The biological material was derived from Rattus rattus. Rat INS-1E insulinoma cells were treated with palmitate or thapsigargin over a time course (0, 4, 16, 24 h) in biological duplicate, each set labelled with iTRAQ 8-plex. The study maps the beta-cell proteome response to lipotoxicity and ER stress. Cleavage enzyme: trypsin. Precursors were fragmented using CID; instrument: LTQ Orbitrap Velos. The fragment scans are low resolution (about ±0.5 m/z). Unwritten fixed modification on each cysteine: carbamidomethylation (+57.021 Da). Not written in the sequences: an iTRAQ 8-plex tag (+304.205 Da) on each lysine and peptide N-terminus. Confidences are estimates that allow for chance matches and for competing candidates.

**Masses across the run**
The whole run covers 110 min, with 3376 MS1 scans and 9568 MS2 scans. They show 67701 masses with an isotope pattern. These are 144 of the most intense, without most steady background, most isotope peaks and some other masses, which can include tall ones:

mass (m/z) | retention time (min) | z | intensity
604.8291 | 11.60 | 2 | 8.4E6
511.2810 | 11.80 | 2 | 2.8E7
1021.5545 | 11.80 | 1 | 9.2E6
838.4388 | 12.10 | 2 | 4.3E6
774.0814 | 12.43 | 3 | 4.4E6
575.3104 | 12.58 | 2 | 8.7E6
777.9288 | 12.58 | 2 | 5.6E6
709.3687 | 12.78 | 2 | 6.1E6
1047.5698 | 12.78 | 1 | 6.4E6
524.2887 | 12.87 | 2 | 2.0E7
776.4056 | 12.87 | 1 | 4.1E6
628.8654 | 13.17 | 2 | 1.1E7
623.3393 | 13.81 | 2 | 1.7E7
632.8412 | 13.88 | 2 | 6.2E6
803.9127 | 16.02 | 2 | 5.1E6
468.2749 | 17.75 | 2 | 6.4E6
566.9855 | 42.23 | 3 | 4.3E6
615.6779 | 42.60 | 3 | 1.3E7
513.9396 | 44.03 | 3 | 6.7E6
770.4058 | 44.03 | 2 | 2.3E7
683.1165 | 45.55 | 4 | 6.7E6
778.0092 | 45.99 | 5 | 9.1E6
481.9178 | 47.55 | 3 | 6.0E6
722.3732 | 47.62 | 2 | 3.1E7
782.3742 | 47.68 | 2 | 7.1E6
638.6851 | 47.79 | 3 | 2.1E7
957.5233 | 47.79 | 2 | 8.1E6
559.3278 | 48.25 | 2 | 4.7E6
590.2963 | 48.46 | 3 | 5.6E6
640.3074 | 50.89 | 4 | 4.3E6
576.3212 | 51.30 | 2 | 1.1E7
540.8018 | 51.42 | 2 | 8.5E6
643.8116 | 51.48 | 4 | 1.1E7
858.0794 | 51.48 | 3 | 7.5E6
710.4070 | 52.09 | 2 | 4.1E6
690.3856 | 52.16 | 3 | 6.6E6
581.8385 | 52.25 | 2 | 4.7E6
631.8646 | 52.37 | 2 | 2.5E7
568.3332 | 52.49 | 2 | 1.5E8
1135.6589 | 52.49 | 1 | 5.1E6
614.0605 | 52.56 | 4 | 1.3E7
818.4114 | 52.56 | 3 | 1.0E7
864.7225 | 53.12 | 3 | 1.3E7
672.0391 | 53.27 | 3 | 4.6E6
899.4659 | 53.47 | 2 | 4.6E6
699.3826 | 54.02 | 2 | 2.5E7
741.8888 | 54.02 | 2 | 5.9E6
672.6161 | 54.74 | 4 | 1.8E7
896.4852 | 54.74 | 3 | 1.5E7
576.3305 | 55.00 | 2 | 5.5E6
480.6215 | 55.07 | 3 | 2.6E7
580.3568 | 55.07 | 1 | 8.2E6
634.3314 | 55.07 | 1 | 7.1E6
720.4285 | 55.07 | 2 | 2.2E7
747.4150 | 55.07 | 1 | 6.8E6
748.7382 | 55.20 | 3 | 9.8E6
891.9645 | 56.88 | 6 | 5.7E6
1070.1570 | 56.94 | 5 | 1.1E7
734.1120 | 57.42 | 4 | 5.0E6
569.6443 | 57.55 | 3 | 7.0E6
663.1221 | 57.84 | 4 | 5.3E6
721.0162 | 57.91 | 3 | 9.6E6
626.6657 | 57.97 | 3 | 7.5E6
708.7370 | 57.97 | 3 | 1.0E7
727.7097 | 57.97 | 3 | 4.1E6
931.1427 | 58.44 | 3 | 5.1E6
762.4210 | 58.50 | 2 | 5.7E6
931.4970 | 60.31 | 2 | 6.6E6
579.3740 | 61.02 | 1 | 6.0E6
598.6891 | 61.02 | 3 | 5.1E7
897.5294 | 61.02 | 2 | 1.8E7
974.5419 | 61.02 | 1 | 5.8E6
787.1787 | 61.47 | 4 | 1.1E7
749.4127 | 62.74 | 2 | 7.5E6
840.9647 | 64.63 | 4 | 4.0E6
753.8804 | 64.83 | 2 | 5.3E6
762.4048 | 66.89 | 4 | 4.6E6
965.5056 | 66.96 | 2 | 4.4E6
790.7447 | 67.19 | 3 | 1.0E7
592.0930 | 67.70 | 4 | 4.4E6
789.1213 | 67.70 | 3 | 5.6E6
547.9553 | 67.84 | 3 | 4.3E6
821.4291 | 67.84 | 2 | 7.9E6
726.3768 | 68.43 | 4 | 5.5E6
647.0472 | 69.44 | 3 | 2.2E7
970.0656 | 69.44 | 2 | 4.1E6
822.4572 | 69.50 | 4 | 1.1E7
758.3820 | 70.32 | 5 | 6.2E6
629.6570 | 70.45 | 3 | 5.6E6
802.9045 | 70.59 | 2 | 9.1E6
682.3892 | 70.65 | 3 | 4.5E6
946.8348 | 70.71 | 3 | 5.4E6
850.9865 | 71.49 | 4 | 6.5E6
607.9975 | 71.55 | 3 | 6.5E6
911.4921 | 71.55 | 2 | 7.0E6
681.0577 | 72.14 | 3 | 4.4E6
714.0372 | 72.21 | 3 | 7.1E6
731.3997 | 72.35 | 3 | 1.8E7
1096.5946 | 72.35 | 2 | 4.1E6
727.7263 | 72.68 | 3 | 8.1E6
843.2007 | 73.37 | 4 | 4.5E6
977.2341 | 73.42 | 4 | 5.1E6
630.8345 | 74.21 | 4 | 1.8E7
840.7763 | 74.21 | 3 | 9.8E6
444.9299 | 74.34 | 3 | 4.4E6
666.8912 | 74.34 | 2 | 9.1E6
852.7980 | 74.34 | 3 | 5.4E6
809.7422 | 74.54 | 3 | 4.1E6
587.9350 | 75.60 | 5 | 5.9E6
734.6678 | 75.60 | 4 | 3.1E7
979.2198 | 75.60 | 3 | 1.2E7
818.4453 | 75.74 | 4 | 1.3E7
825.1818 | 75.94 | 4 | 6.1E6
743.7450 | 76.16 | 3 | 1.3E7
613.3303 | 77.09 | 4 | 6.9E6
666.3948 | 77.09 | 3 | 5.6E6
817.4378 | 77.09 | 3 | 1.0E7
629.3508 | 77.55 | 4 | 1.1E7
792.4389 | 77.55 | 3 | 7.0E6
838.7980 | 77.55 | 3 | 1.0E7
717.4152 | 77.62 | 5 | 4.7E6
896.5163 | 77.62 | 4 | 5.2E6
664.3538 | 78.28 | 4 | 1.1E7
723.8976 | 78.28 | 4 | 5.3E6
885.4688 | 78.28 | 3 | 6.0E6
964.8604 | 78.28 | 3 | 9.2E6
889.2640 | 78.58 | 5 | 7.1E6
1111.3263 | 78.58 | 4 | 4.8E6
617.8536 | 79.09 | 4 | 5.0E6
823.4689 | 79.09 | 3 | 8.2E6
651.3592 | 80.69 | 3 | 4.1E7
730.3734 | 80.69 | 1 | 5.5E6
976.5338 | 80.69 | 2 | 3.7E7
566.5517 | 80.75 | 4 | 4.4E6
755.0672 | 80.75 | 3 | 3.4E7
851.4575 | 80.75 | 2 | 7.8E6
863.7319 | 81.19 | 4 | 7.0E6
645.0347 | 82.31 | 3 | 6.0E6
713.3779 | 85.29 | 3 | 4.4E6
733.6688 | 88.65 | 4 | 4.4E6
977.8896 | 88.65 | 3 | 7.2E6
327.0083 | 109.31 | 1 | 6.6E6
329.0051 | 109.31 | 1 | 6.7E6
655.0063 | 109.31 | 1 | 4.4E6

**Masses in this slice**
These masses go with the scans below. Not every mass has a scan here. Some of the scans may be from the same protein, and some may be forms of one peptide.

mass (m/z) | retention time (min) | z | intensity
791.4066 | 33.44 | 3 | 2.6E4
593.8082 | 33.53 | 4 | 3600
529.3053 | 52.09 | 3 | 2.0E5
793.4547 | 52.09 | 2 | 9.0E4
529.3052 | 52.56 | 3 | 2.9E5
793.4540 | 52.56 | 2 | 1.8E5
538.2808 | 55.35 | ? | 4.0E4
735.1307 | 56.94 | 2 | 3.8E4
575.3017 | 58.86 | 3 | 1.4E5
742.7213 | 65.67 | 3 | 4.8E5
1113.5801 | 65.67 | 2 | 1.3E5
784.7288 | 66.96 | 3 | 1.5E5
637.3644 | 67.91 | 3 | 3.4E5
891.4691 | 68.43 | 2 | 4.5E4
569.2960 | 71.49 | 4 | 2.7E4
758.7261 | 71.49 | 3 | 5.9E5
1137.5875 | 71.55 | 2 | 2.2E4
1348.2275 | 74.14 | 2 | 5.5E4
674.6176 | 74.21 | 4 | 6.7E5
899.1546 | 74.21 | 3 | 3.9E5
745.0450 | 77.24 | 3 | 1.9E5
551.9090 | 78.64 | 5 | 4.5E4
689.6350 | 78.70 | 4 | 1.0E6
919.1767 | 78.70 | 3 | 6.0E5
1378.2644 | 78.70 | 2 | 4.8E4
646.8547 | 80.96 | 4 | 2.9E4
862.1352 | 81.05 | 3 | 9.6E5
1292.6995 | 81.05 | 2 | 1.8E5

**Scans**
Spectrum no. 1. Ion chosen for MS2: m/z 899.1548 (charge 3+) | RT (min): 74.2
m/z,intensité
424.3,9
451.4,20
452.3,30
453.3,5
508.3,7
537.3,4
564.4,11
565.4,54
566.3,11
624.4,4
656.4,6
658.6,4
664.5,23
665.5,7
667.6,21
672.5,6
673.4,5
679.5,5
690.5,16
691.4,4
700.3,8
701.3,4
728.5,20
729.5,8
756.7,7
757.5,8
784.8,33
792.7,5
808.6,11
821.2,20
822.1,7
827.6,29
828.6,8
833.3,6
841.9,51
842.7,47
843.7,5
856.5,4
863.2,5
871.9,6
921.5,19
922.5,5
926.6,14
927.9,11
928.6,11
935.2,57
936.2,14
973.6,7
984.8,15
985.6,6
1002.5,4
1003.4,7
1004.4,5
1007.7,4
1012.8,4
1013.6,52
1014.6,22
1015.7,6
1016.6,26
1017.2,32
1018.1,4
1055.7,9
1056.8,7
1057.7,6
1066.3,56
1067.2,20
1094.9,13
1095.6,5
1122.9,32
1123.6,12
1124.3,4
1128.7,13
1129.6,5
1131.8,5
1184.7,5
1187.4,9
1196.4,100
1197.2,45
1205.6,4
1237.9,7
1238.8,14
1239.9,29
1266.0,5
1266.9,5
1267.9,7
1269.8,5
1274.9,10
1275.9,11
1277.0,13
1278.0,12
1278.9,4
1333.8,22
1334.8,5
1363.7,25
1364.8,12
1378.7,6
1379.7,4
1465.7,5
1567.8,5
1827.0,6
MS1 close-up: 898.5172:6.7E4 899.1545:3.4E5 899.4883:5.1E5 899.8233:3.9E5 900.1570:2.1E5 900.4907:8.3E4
Peptide candidates:
1) FLYLGDDRNIEEVYVGGK 0.99
Labelled peaks: a1 = 424.3, y1 = 451.4, b1 = 452.3, b1 isotope = 453.3, y2 = 508.3, a2 = 537.3, y3 or b2 = 565.4, y4 = 664.5, y4 isotope = 665.5, b9^2 = 700.3, b3 = 728.5, b3 isotope = 729.5, b10^2 = 756.7, y11^2 = 784.8, b11^2 = 821.2, y5 = 827.6, y5 isotope = 828.6, y12^2 = 841.9, y6 = 926.6, y14^2 = 927.9, b13^2 = 935.2, y15^2 = 984.8, b6 = 1013.6, b6 isotope = 1014.6, b14^2 = 1016.6, y7 = 1055.7, y7 isotope = 1056.8, y16^2 or b15^2 = 1066.3, b16^2 = 1094.9, y17^2 or b17^2 = 1122.9, b7 = 1128.7, b7 isotope = 1129.6, y8 = 1184.7, y11 = 1567.8

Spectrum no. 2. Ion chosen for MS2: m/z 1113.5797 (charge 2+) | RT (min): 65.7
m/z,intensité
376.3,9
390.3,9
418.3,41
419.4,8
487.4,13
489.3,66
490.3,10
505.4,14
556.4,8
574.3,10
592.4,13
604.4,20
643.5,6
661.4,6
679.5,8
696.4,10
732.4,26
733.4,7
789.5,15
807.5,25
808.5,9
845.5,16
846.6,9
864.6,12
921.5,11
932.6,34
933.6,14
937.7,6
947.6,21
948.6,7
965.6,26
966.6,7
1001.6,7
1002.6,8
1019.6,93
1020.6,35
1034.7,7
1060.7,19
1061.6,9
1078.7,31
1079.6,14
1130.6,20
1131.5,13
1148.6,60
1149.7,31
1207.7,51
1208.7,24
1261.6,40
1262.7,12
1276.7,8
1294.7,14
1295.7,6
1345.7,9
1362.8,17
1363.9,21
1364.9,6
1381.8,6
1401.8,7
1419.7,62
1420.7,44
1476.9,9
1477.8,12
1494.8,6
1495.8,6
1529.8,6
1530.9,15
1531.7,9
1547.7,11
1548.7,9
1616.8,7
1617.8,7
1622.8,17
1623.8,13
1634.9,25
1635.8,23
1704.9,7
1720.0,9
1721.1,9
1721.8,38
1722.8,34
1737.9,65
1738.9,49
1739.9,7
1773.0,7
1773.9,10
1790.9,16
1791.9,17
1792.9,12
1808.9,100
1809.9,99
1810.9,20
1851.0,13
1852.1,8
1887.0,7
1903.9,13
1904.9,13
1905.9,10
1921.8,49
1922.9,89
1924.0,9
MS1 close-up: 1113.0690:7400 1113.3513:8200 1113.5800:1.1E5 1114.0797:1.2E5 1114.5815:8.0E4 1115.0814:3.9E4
Peptide candidates:
1) LSSSQGTIESSLQDINSR 0.99
Labelled peaks: y3 = 376.3, a1 = 390.3, b1 = 418.3, b1 isotope = 419.4, b2-18 = 487.4, y4 = 489.3, y4 isotope = 490.3, b2 = 505.4, b3-18 = 574.3, b3 = 592.4, y5 = 604.4, b4-18 = 661.4, b4 = 679.5, y6 = 732.4, y6 isotope = 733.4, b5-18 = 789.5, b5 = 807.5, b5 isotope = 808.5, y7 = 845.5, b6 = 864.6, y8 = 932.6, y8 isotope = 933.6, a7 = 937.7, b7-18 = 947.6, b7 = 965.6, b7 isotope = 966.6, y9-18 = 1001.6, y9-17 = 1002.6, y9 = 1019.6, y9 isotope = 1020.6, b8-18 = 1060.7, b8 = 1078.7, b8 isotope = 1079.6, y10-18 = 1130.6, y10-18 isotope = 1131.5, y10 = 1148.6, y10 isotope = 1149.7, b9 = 1207.7, b9 isotope = 1208.7, y11 = 1261.6, y11 isotope = 1262.7, b10-18 = 1276.7, b10 = 1294.7, b10 isotope = 1295.7, y12-17 = 1345.7, y12 = 1362.8, b11-18 = 1363.9, b11 = 1381.8, y13-18 = 1401.8, y13 = 1419.7, y13 isotope = 1420.7, b12-18 = 1476.9, b12-17 = 1477.8, b12 = 1494.8, b12 isotope = 1495.8, y14-18 = 1529.8, y14 = 1547.7, y14 isotope = 1548.7, y15-18 = 1616.8, b13 = 1622.8, b13 isotope = 1623.8, y15 = 1634.9, y15 isotope = 1635.8, y16-17 = 1704.9, b14-18 = 1720.0, b14-18 isotope = 1721.1, y16 = 1721.8, y16 isotope = 1722.8, b14 = 1737.9, b14 isotope = 1738.9, y17-18 = 1790.9, y17 = 1808.9, y17 isotope = 1809.9, b15 = 1851.0, b15 isotope = 1852.1

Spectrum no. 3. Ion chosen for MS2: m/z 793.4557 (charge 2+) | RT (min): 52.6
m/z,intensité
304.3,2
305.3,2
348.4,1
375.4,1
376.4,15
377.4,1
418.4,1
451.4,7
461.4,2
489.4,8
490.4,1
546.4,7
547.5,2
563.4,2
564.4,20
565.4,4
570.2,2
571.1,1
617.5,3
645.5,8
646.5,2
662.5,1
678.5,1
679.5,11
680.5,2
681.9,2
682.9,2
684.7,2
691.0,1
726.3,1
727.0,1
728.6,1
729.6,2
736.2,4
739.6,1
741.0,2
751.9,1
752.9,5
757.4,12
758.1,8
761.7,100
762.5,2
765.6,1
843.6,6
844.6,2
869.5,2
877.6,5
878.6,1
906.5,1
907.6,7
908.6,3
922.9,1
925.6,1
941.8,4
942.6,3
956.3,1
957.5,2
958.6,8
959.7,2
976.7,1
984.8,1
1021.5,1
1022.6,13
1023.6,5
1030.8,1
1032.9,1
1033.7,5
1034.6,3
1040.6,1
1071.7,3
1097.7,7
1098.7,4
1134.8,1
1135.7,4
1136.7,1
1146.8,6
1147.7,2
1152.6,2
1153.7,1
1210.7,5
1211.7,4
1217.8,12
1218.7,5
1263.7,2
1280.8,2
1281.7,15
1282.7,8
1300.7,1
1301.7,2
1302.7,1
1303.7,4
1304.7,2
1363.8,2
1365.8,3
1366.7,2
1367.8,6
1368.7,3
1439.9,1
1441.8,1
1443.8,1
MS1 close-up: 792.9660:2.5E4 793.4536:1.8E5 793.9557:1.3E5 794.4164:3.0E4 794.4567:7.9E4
Peptide candidates:
1) ALGVM[+15.9949]DDLK 0.99
Labelled peaks: b1 = 376.4, b1 isotope = 377.4, y1 = 451.4, a2 = 461.4, b2 = 489.4, b2 isotope = 490.4, b3 = 546.4, y2 = 564.4, y2 isotope = 565.4, a4 = 617.5, b4 = 645.5, b4 isotope = 646.5, y3 = 679.5, y3 isotope = 680.5, b6 = 907.6, b6 isotope = 908.6, b7 = 1022.6, y7 = 1097.7, y7 isotope = 1098.7, b8 = 1135.7, b8 isotope = 1136.7, y8 = 1210.7, y8 isotope = 1211.7

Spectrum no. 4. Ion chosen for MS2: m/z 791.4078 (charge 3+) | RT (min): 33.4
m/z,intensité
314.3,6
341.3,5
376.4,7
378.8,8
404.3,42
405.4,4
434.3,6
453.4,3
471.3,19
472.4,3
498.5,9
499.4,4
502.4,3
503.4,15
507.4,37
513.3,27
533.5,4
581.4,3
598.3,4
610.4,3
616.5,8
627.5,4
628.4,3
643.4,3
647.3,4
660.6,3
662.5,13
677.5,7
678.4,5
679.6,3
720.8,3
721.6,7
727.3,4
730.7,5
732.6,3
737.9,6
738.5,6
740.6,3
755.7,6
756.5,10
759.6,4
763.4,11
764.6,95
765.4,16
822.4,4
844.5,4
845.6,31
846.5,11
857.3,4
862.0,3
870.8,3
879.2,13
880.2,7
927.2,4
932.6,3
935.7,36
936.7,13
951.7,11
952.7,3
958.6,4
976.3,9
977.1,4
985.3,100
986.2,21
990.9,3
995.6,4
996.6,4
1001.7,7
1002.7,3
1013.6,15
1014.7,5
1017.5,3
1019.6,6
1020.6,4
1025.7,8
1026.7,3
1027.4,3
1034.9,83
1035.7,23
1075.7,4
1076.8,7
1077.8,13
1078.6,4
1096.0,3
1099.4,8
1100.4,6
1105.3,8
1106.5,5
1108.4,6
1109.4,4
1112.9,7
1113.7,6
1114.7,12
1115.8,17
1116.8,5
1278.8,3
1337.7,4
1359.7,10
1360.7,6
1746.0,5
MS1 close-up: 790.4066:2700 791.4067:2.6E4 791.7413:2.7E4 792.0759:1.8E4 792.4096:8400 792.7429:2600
Peptide candidates:
1) VVLNDSSPQDQEERPAQR 0.99
Labelled peaks: a1 = 376.4, y6^2 = 378.8, b1 = 404.3, b1 isotope = 405.4, y4 = 471.3, y4 isotope = 472.4, b2 = 503.4, y8^2 = 507.4, y5-17 = 610.4, b3 = 616.5, y5 = 627.5, y11^2 = 677.5, y12^2 = 720.8, b4 = 730.7, y6-18 = 738.5, y6 = 756.5, y13^2 = 764.6, b5 = 845.6, b5 isotope = 846.5, y15^2 = 879.2, b6 = 932.6, y16^2 = 935.7, b14^2 = 951.7, y17-18^2 = 976.3, y17^2 = 985.3, y8-18 = 995.6, y8-17 = 996.6, b7-18 = 1001.7, y8 = 1013.6, y8 isotope = 1014.7, b7 = 1019.6, b7 isotope = 1020.6, b10 = 1359.7, b10 isotope = 1360.7, b13 = 1746.0

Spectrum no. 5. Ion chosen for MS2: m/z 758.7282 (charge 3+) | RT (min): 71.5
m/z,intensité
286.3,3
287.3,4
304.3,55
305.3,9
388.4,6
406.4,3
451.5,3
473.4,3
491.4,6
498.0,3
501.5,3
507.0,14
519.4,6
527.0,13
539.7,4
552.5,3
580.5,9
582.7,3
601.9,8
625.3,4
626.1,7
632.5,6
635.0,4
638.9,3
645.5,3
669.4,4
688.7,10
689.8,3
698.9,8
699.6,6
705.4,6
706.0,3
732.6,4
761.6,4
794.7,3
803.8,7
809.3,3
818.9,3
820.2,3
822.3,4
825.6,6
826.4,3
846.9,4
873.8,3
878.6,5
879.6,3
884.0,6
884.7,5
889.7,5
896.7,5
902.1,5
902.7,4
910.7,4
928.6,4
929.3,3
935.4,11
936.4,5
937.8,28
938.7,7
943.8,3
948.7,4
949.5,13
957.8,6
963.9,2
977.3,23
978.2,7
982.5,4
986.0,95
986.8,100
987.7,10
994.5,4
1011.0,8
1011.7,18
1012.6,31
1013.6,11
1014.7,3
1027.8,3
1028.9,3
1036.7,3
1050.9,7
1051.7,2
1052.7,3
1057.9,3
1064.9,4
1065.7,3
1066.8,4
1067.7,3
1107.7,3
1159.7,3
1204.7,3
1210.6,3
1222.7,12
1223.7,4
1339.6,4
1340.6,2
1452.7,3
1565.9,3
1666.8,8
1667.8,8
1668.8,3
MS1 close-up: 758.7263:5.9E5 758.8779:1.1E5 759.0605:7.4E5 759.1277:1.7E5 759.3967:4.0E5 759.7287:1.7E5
Peptide candidates:
1) TLLEQFADRNLSYDER 0.99
Labelled peaks: y2 = 304.3, b1 = 406.4, a2 = 491.4, b2 = 519.4, y8^2 = 527.0, b3 = 632.5, y5 = 669.4, b4 = 761.6, b12^2 = 846.9, b5 = 889.7, b13^2 = 928.6, y15^2 = 935.4, b14^2 = 986.0, b6 = 1036.7, b7 = 1107.7, b8 = 1222.7, b8 isotope = 1223.7

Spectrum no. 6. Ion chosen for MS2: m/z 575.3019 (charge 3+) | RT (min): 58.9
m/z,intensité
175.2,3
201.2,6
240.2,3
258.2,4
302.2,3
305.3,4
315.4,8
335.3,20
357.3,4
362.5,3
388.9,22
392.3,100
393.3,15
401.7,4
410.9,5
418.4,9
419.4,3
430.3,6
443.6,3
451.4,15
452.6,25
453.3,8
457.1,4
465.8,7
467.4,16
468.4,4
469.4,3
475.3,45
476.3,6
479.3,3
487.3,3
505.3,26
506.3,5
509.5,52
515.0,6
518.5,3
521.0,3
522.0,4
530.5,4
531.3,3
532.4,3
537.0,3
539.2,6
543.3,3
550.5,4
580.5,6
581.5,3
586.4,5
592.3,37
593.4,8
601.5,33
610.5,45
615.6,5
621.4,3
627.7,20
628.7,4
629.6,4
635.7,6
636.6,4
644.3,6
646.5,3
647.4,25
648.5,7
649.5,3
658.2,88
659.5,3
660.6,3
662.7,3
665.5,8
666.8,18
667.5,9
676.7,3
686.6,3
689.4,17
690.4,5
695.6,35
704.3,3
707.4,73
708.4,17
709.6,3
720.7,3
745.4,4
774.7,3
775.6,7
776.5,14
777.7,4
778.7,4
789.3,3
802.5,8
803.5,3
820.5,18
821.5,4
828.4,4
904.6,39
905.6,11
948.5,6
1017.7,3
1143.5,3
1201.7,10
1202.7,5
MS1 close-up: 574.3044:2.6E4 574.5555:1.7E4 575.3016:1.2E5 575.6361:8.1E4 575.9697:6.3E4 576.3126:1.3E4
Peptide candidates:
1) GITAEQLDSLGCR 0.99
Labelled peaks: y1 = 175.2, y2 = 335.3, b1 = 362.5, b5^2 = 388.9, y3 = 392.3, y3 isotope = 393.3, y7^2 = 410.9, b6^2 = 452.6, y4-18 = 487.3, y4 = 505.3, y4 isotope = 506.3, b7^2 = 509.5, y5 = 592.3, y5 isotope = 593.4, b9-18^2 = 601.5, b9^2 = 610.5, b4 = 647.4, b4 isotope = 648.5, b10-18^2 = 658.2, b10^2 = 666.8, y6-18 = 689.4, b11^2 = 695.6, y6 = 707.4, y6 isotope = 708.4, b5 = 776.5, b5 isotope = 777.7, y7-18 = 802.5, y7 = 820.5, y7 isotope = 821.5, b6 = 904.6, b6 isotope = 905.6, y8 = 948.5, b7 = 1017.7, b9-18 = 1201.7

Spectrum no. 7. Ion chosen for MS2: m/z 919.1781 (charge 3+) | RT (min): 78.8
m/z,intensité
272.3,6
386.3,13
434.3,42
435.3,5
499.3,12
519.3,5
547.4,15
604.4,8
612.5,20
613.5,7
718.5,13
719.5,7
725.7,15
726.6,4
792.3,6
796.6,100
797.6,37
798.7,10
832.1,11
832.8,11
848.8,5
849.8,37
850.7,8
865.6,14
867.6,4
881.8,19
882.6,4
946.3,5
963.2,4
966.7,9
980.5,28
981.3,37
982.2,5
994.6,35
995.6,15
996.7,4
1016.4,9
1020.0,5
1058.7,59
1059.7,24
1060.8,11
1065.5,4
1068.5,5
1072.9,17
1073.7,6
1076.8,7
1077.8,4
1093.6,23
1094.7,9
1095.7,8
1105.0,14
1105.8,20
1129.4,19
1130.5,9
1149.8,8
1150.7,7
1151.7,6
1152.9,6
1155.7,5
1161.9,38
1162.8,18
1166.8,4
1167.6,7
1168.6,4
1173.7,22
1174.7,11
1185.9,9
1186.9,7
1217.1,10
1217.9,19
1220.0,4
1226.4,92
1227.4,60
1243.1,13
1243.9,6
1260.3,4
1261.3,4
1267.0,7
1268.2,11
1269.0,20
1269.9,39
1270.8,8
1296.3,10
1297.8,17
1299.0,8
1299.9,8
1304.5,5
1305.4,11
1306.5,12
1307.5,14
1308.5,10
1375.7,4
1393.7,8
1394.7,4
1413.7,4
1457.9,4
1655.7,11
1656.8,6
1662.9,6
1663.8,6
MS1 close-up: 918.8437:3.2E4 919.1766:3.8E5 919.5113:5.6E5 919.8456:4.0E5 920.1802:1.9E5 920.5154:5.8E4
Peptide candidates:
1) EIGNFEVGKDFDALLINPR 0.99
Labelled peaks: y2 = 272.3, y3 = 386.3, b1 = 434.3, b1 isotope = 435.3, y4 = 499.3, a2 = 519.3, b2 = 547.4, b3 = 604.4, y5 = 612.5, y5 isotope = 613.5, b4 = 718.5, b4 isotope = 719.5, y6 = 725.7, y6 isotope = 726.6, y7 = 796.6, y7 isotope = 797.6, y12^2 = 832.1, b10^2 = 849.8, b5 = 865.6, y13^2 = 881.8, y14^2 = 946.3, b12^2 = 980.5, b6 = 994.6, b6 isotope = 995.6, b13^2 = 1016.4, y9 = 1058.7, y9 isotope = 1059.7, b14^2 = 1072.9, y16^2 = 1076.8, b7 = 1093.6, b7 isotope = 1094.7, y17^2 = 1105.0, b15^2 = 1129.4, b8 = 1150.7, b8 isotope = 1151.7, y18^2 = 1161.9, y10 = 1173.7, y10 isotope = 1174.7, b16^2 = 1185.9, b17^2 = 1243.1, y12 = 1662.9, y12 isotope = 1663.8

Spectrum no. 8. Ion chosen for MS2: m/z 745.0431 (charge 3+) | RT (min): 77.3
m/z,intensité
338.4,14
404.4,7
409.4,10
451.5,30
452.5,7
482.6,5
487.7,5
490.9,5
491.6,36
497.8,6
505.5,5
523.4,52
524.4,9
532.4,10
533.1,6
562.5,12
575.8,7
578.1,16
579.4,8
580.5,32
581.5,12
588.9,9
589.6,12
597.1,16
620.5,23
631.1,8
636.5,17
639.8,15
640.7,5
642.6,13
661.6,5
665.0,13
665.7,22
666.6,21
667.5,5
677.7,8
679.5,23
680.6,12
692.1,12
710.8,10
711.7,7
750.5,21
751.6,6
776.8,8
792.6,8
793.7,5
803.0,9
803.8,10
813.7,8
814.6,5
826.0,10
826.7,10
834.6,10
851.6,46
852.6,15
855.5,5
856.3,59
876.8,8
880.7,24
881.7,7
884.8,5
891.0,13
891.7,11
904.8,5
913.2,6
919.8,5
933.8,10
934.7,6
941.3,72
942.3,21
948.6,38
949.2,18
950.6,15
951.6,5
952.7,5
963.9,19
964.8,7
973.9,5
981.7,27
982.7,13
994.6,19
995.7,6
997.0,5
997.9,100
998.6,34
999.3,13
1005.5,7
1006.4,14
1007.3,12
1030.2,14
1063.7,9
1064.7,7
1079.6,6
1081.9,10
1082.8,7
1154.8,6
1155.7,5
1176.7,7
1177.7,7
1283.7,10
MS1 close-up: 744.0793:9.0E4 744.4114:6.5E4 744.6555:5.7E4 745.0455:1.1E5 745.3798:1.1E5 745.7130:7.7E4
Peptide candidates:
1) SLDLFNCEVTNLNAYR 0.99
Labelled peaks: y2 = 338.4, y3 = 409.4, b2 = 505.5, y4 = 523.4, y4 isotope = 524.4, b3 or y10^2 = 620.5, y5 = 636.5, b8^2 = 642.6, y11^2 = 677.7, b9^2 = 692.1, y6 = 750.5, y6 isotope = 751.6, y7-17 = 834.6, y7 = 851.6, y7 isotope = 852.6, b12^2 = 856.3, b5 = 880.7, b5 isotope = 881.7, b14^2 = 948.6, y8 = 950.6, y8 isotope = 951.6, b6 = 994.6, b6 isotope = 995.7, b15^2 = 1030.2, y9 = 1079.6, b7 = 1154.8

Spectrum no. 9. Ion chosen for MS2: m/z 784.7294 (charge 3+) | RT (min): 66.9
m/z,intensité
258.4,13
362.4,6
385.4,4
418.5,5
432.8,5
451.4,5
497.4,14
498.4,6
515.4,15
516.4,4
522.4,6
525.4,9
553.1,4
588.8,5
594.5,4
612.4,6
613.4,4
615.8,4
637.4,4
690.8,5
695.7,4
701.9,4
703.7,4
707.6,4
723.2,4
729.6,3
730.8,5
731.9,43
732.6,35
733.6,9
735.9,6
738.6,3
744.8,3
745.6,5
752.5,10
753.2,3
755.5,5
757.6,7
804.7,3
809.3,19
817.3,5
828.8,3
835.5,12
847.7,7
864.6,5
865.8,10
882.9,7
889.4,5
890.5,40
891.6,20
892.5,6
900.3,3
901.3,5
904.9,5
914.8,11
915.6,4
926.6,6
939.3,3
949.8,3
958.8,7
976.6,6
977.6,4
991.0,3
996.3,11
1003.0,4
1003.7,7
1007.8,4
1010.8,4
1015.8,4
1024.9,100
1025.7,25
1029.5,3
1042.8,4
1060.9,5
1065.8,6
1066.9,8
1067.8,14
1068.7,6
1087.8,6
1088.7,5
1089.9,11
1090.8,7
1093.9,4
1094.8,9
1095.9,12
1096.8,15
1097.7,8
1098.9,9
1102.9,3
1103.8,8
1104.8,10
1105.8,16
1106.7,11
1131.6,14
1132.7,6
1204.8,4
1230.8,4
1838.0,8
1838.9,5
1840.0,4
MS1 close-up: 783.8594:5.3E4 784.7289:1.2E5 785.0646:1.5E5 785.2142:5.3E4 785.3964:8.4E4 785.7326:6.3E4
Peptide candidates:
1) GYSYDLQVEEAYDLARR 0.99
Labelled peaks: y4^2 = 258.4, b1 = 362.4, y4 = 515.4, y4 isotope = 516.4, b2 = 525.4, y12^2 = 731.9, y7 = 864.6, b5 = 890.5, b5 isotope = 891.6, y15^2 = 914.8, y16^2 = 996.3, b6 = 1003.7, b16^2 = 1089.9, b7 = 1131.6, b7 isotope = 1132.7, b8 = 1230.8, b13 = 1838.0, b13 isotope = 1838.9

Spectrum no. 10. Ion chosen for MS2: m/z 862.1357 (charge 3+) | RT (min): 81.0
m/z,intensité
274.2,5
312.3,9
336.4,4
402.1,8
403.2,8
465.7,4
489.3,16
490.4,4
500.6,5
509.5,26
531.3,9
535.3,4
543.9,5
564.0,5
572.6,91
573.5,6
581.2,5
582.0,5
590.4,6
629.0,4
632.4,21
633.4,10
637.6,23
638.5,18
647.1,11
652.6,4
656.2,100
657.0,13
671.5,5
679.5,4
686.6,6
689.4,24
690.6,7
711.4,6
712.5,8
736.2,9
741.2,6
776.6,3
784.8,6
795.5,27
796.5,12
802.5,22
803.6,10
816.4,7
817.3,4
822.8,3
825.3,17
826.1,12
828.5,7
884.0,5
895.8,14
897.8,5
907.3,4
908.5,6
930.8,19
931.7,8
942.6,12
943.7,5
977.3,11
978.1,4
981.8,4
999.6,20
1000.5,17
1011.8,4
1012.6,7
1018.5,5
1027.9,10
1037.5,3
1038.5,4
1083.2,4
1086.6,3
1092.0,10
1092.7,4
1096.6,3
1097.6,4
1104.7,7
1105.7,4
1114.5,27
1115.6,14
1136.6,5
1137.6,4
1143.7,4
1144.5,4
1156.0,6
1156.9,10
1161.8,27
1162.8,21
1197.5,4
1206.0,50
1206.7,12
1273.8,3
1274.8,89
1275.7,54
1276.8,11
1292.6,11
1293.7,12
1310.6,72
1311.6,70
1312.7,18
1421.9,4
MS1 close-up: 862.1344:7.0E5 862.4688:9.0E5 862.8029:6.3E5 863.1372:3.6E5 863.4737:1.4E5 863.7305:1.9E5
Peptide candidates:
1) AITVLQSSGLPVDGFYTQEVR 0.99
Labelled peaks: y2 = 274.2, b2 = 489.3, b2 isotope = 490.4, b7^2 = 509.5, y4 = 531.3, b3 = 590.4, y5 = 632.4, y5 isotope = 633.4, y11^2 = 656.2, b4-18 = 671.5, b11^2 = 686.6, b4 = 689.4, y12^2 = 712.5, b12^2 = 736.2, y6 = 795.5, y6 isotope = 796.5, b5 = 802.5, b5 isotope = 803.6, b15^2 = 895.8, y7 = 942.6, y7 isotope = 943.7, b16^2 = 977.3, y8 = 999.6, b17^2 = 1027.9, b18^2 = 1092.0, b8 = 1104.7, b8 isotope = 1105.7, y9 = 1114.5, y9 isotope = 1115.6, b9-18 = 1143.7, b9-18 isotope = 1144.5, b9 = 1161.8, b9 isotope = 1162.8, b20^2 = 1206.0, b10 = 1274.8, b10 isotope = 1275.7, y11-18 = 1292.6, y11-17 = 1293.7, y11 = 1310.6, y11 isotope = 1311.6

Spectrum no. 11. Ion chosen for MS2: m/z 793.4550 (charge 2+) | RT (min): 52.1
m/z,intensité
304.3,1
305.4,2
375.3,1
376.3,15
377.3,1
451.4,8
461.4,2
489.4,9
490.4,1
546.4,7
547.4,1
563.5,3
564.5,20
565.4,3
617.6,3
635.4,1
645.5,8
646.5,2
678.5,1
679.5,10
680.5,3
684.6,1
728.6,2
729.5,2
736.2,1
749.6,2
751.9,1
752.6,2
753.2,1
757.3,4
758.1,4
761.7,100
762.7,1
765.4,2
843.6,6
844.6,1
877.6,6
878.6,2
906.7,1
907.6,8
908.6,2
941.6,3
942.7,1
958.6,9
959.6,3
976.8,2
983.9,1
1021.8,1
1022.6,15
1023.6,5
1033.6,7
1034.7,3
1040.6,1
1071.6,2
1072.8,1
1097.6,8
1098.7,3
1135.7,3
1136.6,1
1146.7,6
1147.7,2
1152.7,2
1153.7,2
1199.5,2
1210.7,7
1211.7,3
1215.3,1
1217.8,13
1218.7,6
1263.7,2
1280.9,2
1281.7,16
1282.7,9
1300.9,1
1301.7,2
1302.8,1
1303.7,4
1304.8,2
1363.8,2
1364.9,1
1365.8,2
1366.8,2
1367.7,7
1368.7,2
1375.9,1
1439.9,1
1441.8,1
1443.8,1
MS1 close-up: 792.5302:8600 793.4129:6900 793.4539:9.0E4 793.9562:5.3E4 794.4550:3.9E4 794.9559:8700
The same precursor as scan 3 and at about the same time. Shared peaks include scan 3's b6, b7, b8, y1, y2, y3, y7 and y8.
Peptide candidates:
1) ALGVM[+15.9949]DDLK 0.99
Labelled peaks: b1 = 376.3, b1 isotope = 377.3, y1 = 451.4, a2 = 461.4, b2 = 489.4, b2 isotope = 490.4, b3 = 546.4, y2 = 564.5, y2 isotope = 565.4, a4 = 617.6, b4 = 645.5, b4 isotope = 646.5, y3 = 679.5, y3 isotope = 680.5, b6 = 907.6, b6 isotope = 908.6, y5 = 941.6, y5 isotope = 942.7, b7 = 1022.6, y7 = 1097.6, y7 isotope = 1098.7, b8 = 1135.7, b8 isotope = 1136.6, y8 = 1210.7, y8 isotope = 1211.7

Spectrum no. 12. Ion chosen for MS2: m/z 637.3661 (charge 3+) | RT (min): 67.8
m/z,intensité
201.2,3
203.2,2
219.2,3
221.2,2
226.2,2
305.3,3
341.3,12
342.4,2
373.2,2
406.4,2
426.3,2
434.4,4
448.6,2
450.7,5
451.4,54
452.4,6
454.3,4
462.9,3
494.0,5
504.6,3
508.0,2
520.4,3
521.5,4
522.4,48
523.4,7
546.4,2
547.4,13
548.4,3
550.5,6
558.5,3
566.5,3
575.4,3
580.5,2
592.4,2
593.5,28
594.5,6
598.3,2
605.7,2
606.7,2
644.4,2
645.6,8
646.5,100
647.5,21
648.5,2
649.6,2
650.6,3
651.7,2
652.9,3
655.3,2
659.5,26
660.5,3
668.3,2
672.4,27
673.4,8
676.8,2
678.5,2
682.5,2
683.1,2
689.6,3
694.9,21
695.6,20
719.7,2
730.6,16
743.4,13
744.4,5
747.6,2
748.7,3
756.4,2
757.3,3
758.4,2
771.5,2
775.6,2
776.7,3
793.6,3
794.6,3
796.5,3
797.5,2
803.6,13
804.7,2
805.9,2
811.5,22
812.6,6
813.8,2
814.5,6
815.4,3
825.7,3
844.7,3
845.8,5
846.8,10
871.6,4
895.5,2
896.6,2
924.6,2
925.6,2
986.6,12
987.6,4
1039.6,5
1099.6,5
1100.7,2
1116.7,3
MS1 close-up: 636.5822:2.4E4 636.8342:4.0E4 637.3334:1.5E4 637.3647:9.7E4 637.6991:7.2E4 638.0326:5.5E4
Peptide candidates:
1) ELVPQDLW[+31.9898]AAK 0.90
Labelled peaks: y1 = 451.4, y1 isotope = 452.4, y5^2 = 462.9, y6^2 = 520.4, y2 = 522.4, y2 isotope = 523.4, b2 = 547.4, b2 isotope = 548.4, y3 = 593.5, y3 isotope = 594.5, b3 = 646.5, b3 isotope = 647.5, b8^2 = 659.5, y9^2 = 682.5, b9^2 = 694.9, b10^2 = 730.6, b4 = 743.4, b4 isotope = 744.4, y4-18 = 793.6, y4 = 811.5, y4 isotope = 812.6, b5 = 871.6, y5 = 924.6, y5 isotope = 925.6, b6 = 986.6, b6 isotope = 987.6, y6 = 1039.6, b7 = 1099.6, b7 isotope = 1100.7

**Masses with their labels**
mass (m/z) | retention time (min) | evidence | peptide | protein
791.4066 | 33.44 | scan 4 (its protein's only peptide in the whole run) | VVLNDSSPQDQEERPAQR | Traf3ip2 (rests on one peptide)
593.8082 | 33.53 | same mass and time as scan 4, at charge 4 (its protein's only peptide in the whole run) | VVLNDSSPQDQEERPAQR | Traf3ip2 (rests on one peptide)
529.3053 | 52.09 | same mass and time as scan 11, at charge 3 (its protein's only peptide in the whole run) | ALGVM[+15.9949]DDLK | Mgat1 (rests on one peptide)
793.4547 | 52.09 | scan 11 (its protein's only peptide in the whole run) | ALGVM[+15.9949]DDLK | Mgat1 (rests on one peptide)
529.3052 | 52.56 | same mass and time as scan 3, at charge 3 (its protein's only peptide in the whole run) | ALGVM[+15.9949]DDLK | Mgat1 (rests on one peptide)
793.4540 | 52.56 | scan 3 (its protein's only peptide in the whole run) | ALGVM[+15.9949]DDLK | Mgat1 (rests on one peptide)
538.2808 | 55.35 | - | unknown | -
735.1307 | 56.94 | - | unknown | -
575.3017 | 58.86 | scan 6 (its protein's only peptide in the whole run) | GITAEQLDSLGCR | Qtrt1 (rests on one peptide)
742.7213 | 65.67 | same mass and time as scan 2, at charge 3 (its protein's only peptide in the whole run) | LSSSQGTIESSLQDINSR | Tbk1 (rests on one peptide)
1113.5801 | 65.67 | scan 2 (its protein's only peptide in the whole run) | LSSSQGTIESSLQDINSR | Tbk1 (rests on one peptide)
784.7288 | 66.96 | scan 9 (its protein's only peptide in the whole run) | GYSYDLQVEEAYDLARR | Psmb5 (rests on one peptide)
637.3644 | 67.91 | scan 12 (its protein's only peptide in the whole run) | ELVPQDLW[+31.9898]AAK | Ints10 (rests on one peptide)
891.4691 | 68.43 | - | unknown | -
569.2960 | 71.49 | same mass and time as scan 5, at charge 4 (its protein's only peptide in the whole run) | TLLEQFADRNLSYDER | Usp28 (rests on one peptide)
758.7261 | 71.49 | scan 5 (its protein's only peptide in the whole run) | TLLEQFADRNLSYDER | Usp28 (rests on one peptide)
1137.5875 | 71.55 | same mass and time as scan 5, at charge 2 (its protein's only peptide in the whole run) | TLLEQFADRNLSYDER | Usp28 (rests on one peptide)
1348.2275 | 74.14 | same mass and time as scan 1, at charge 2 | FLYLGDDRNIEEVYVGGK | Gda
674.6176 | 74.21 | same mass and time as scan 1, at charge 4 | FLYLGDDRNIEEVYVGGK | Gda
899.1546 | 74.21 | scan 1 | FLYLGDDRNIEEVYVGGK | Gda
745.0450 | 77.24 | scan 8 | SLDLFNCEVTNLNAYR | Anp32a
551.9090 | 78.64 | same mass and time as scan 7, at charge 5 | EIGNFEVGKDFDALLINPR | Gda
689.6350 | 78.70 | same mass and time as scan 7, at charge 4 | EIGNFEVGKDFDALLINPR | Gda
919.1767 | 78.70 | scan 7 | EIGNFEVGKDFDALLINPR | Gda
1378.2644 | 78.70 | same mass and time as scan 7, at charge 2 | EIGNFEVGKDFDALLINPR | Gda
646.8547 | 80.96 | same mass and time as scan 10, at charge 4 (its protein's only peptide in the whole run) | AITVLQSSGLPVDGFYTQEVR | Ntpcr (rests on one peptide)
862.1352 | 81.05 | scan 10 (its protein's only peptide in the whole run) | AITVLQSSGLPVDGFYTQEVR | Ntpcr (rests on one peptide)
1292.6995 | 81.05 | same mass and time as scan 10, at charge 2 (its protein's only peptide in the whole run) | AITVLQSSGLPVDGFYTQEVR | Ntpcr (rests on one peptide)

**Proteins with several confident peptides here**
- Scans 1 and 7: 2 peptides of Guanine deaminase (Gda, Q9WTT6, Rattus norvegicus). These scans cover residues 385-403 and 428-445 of its 454 residues.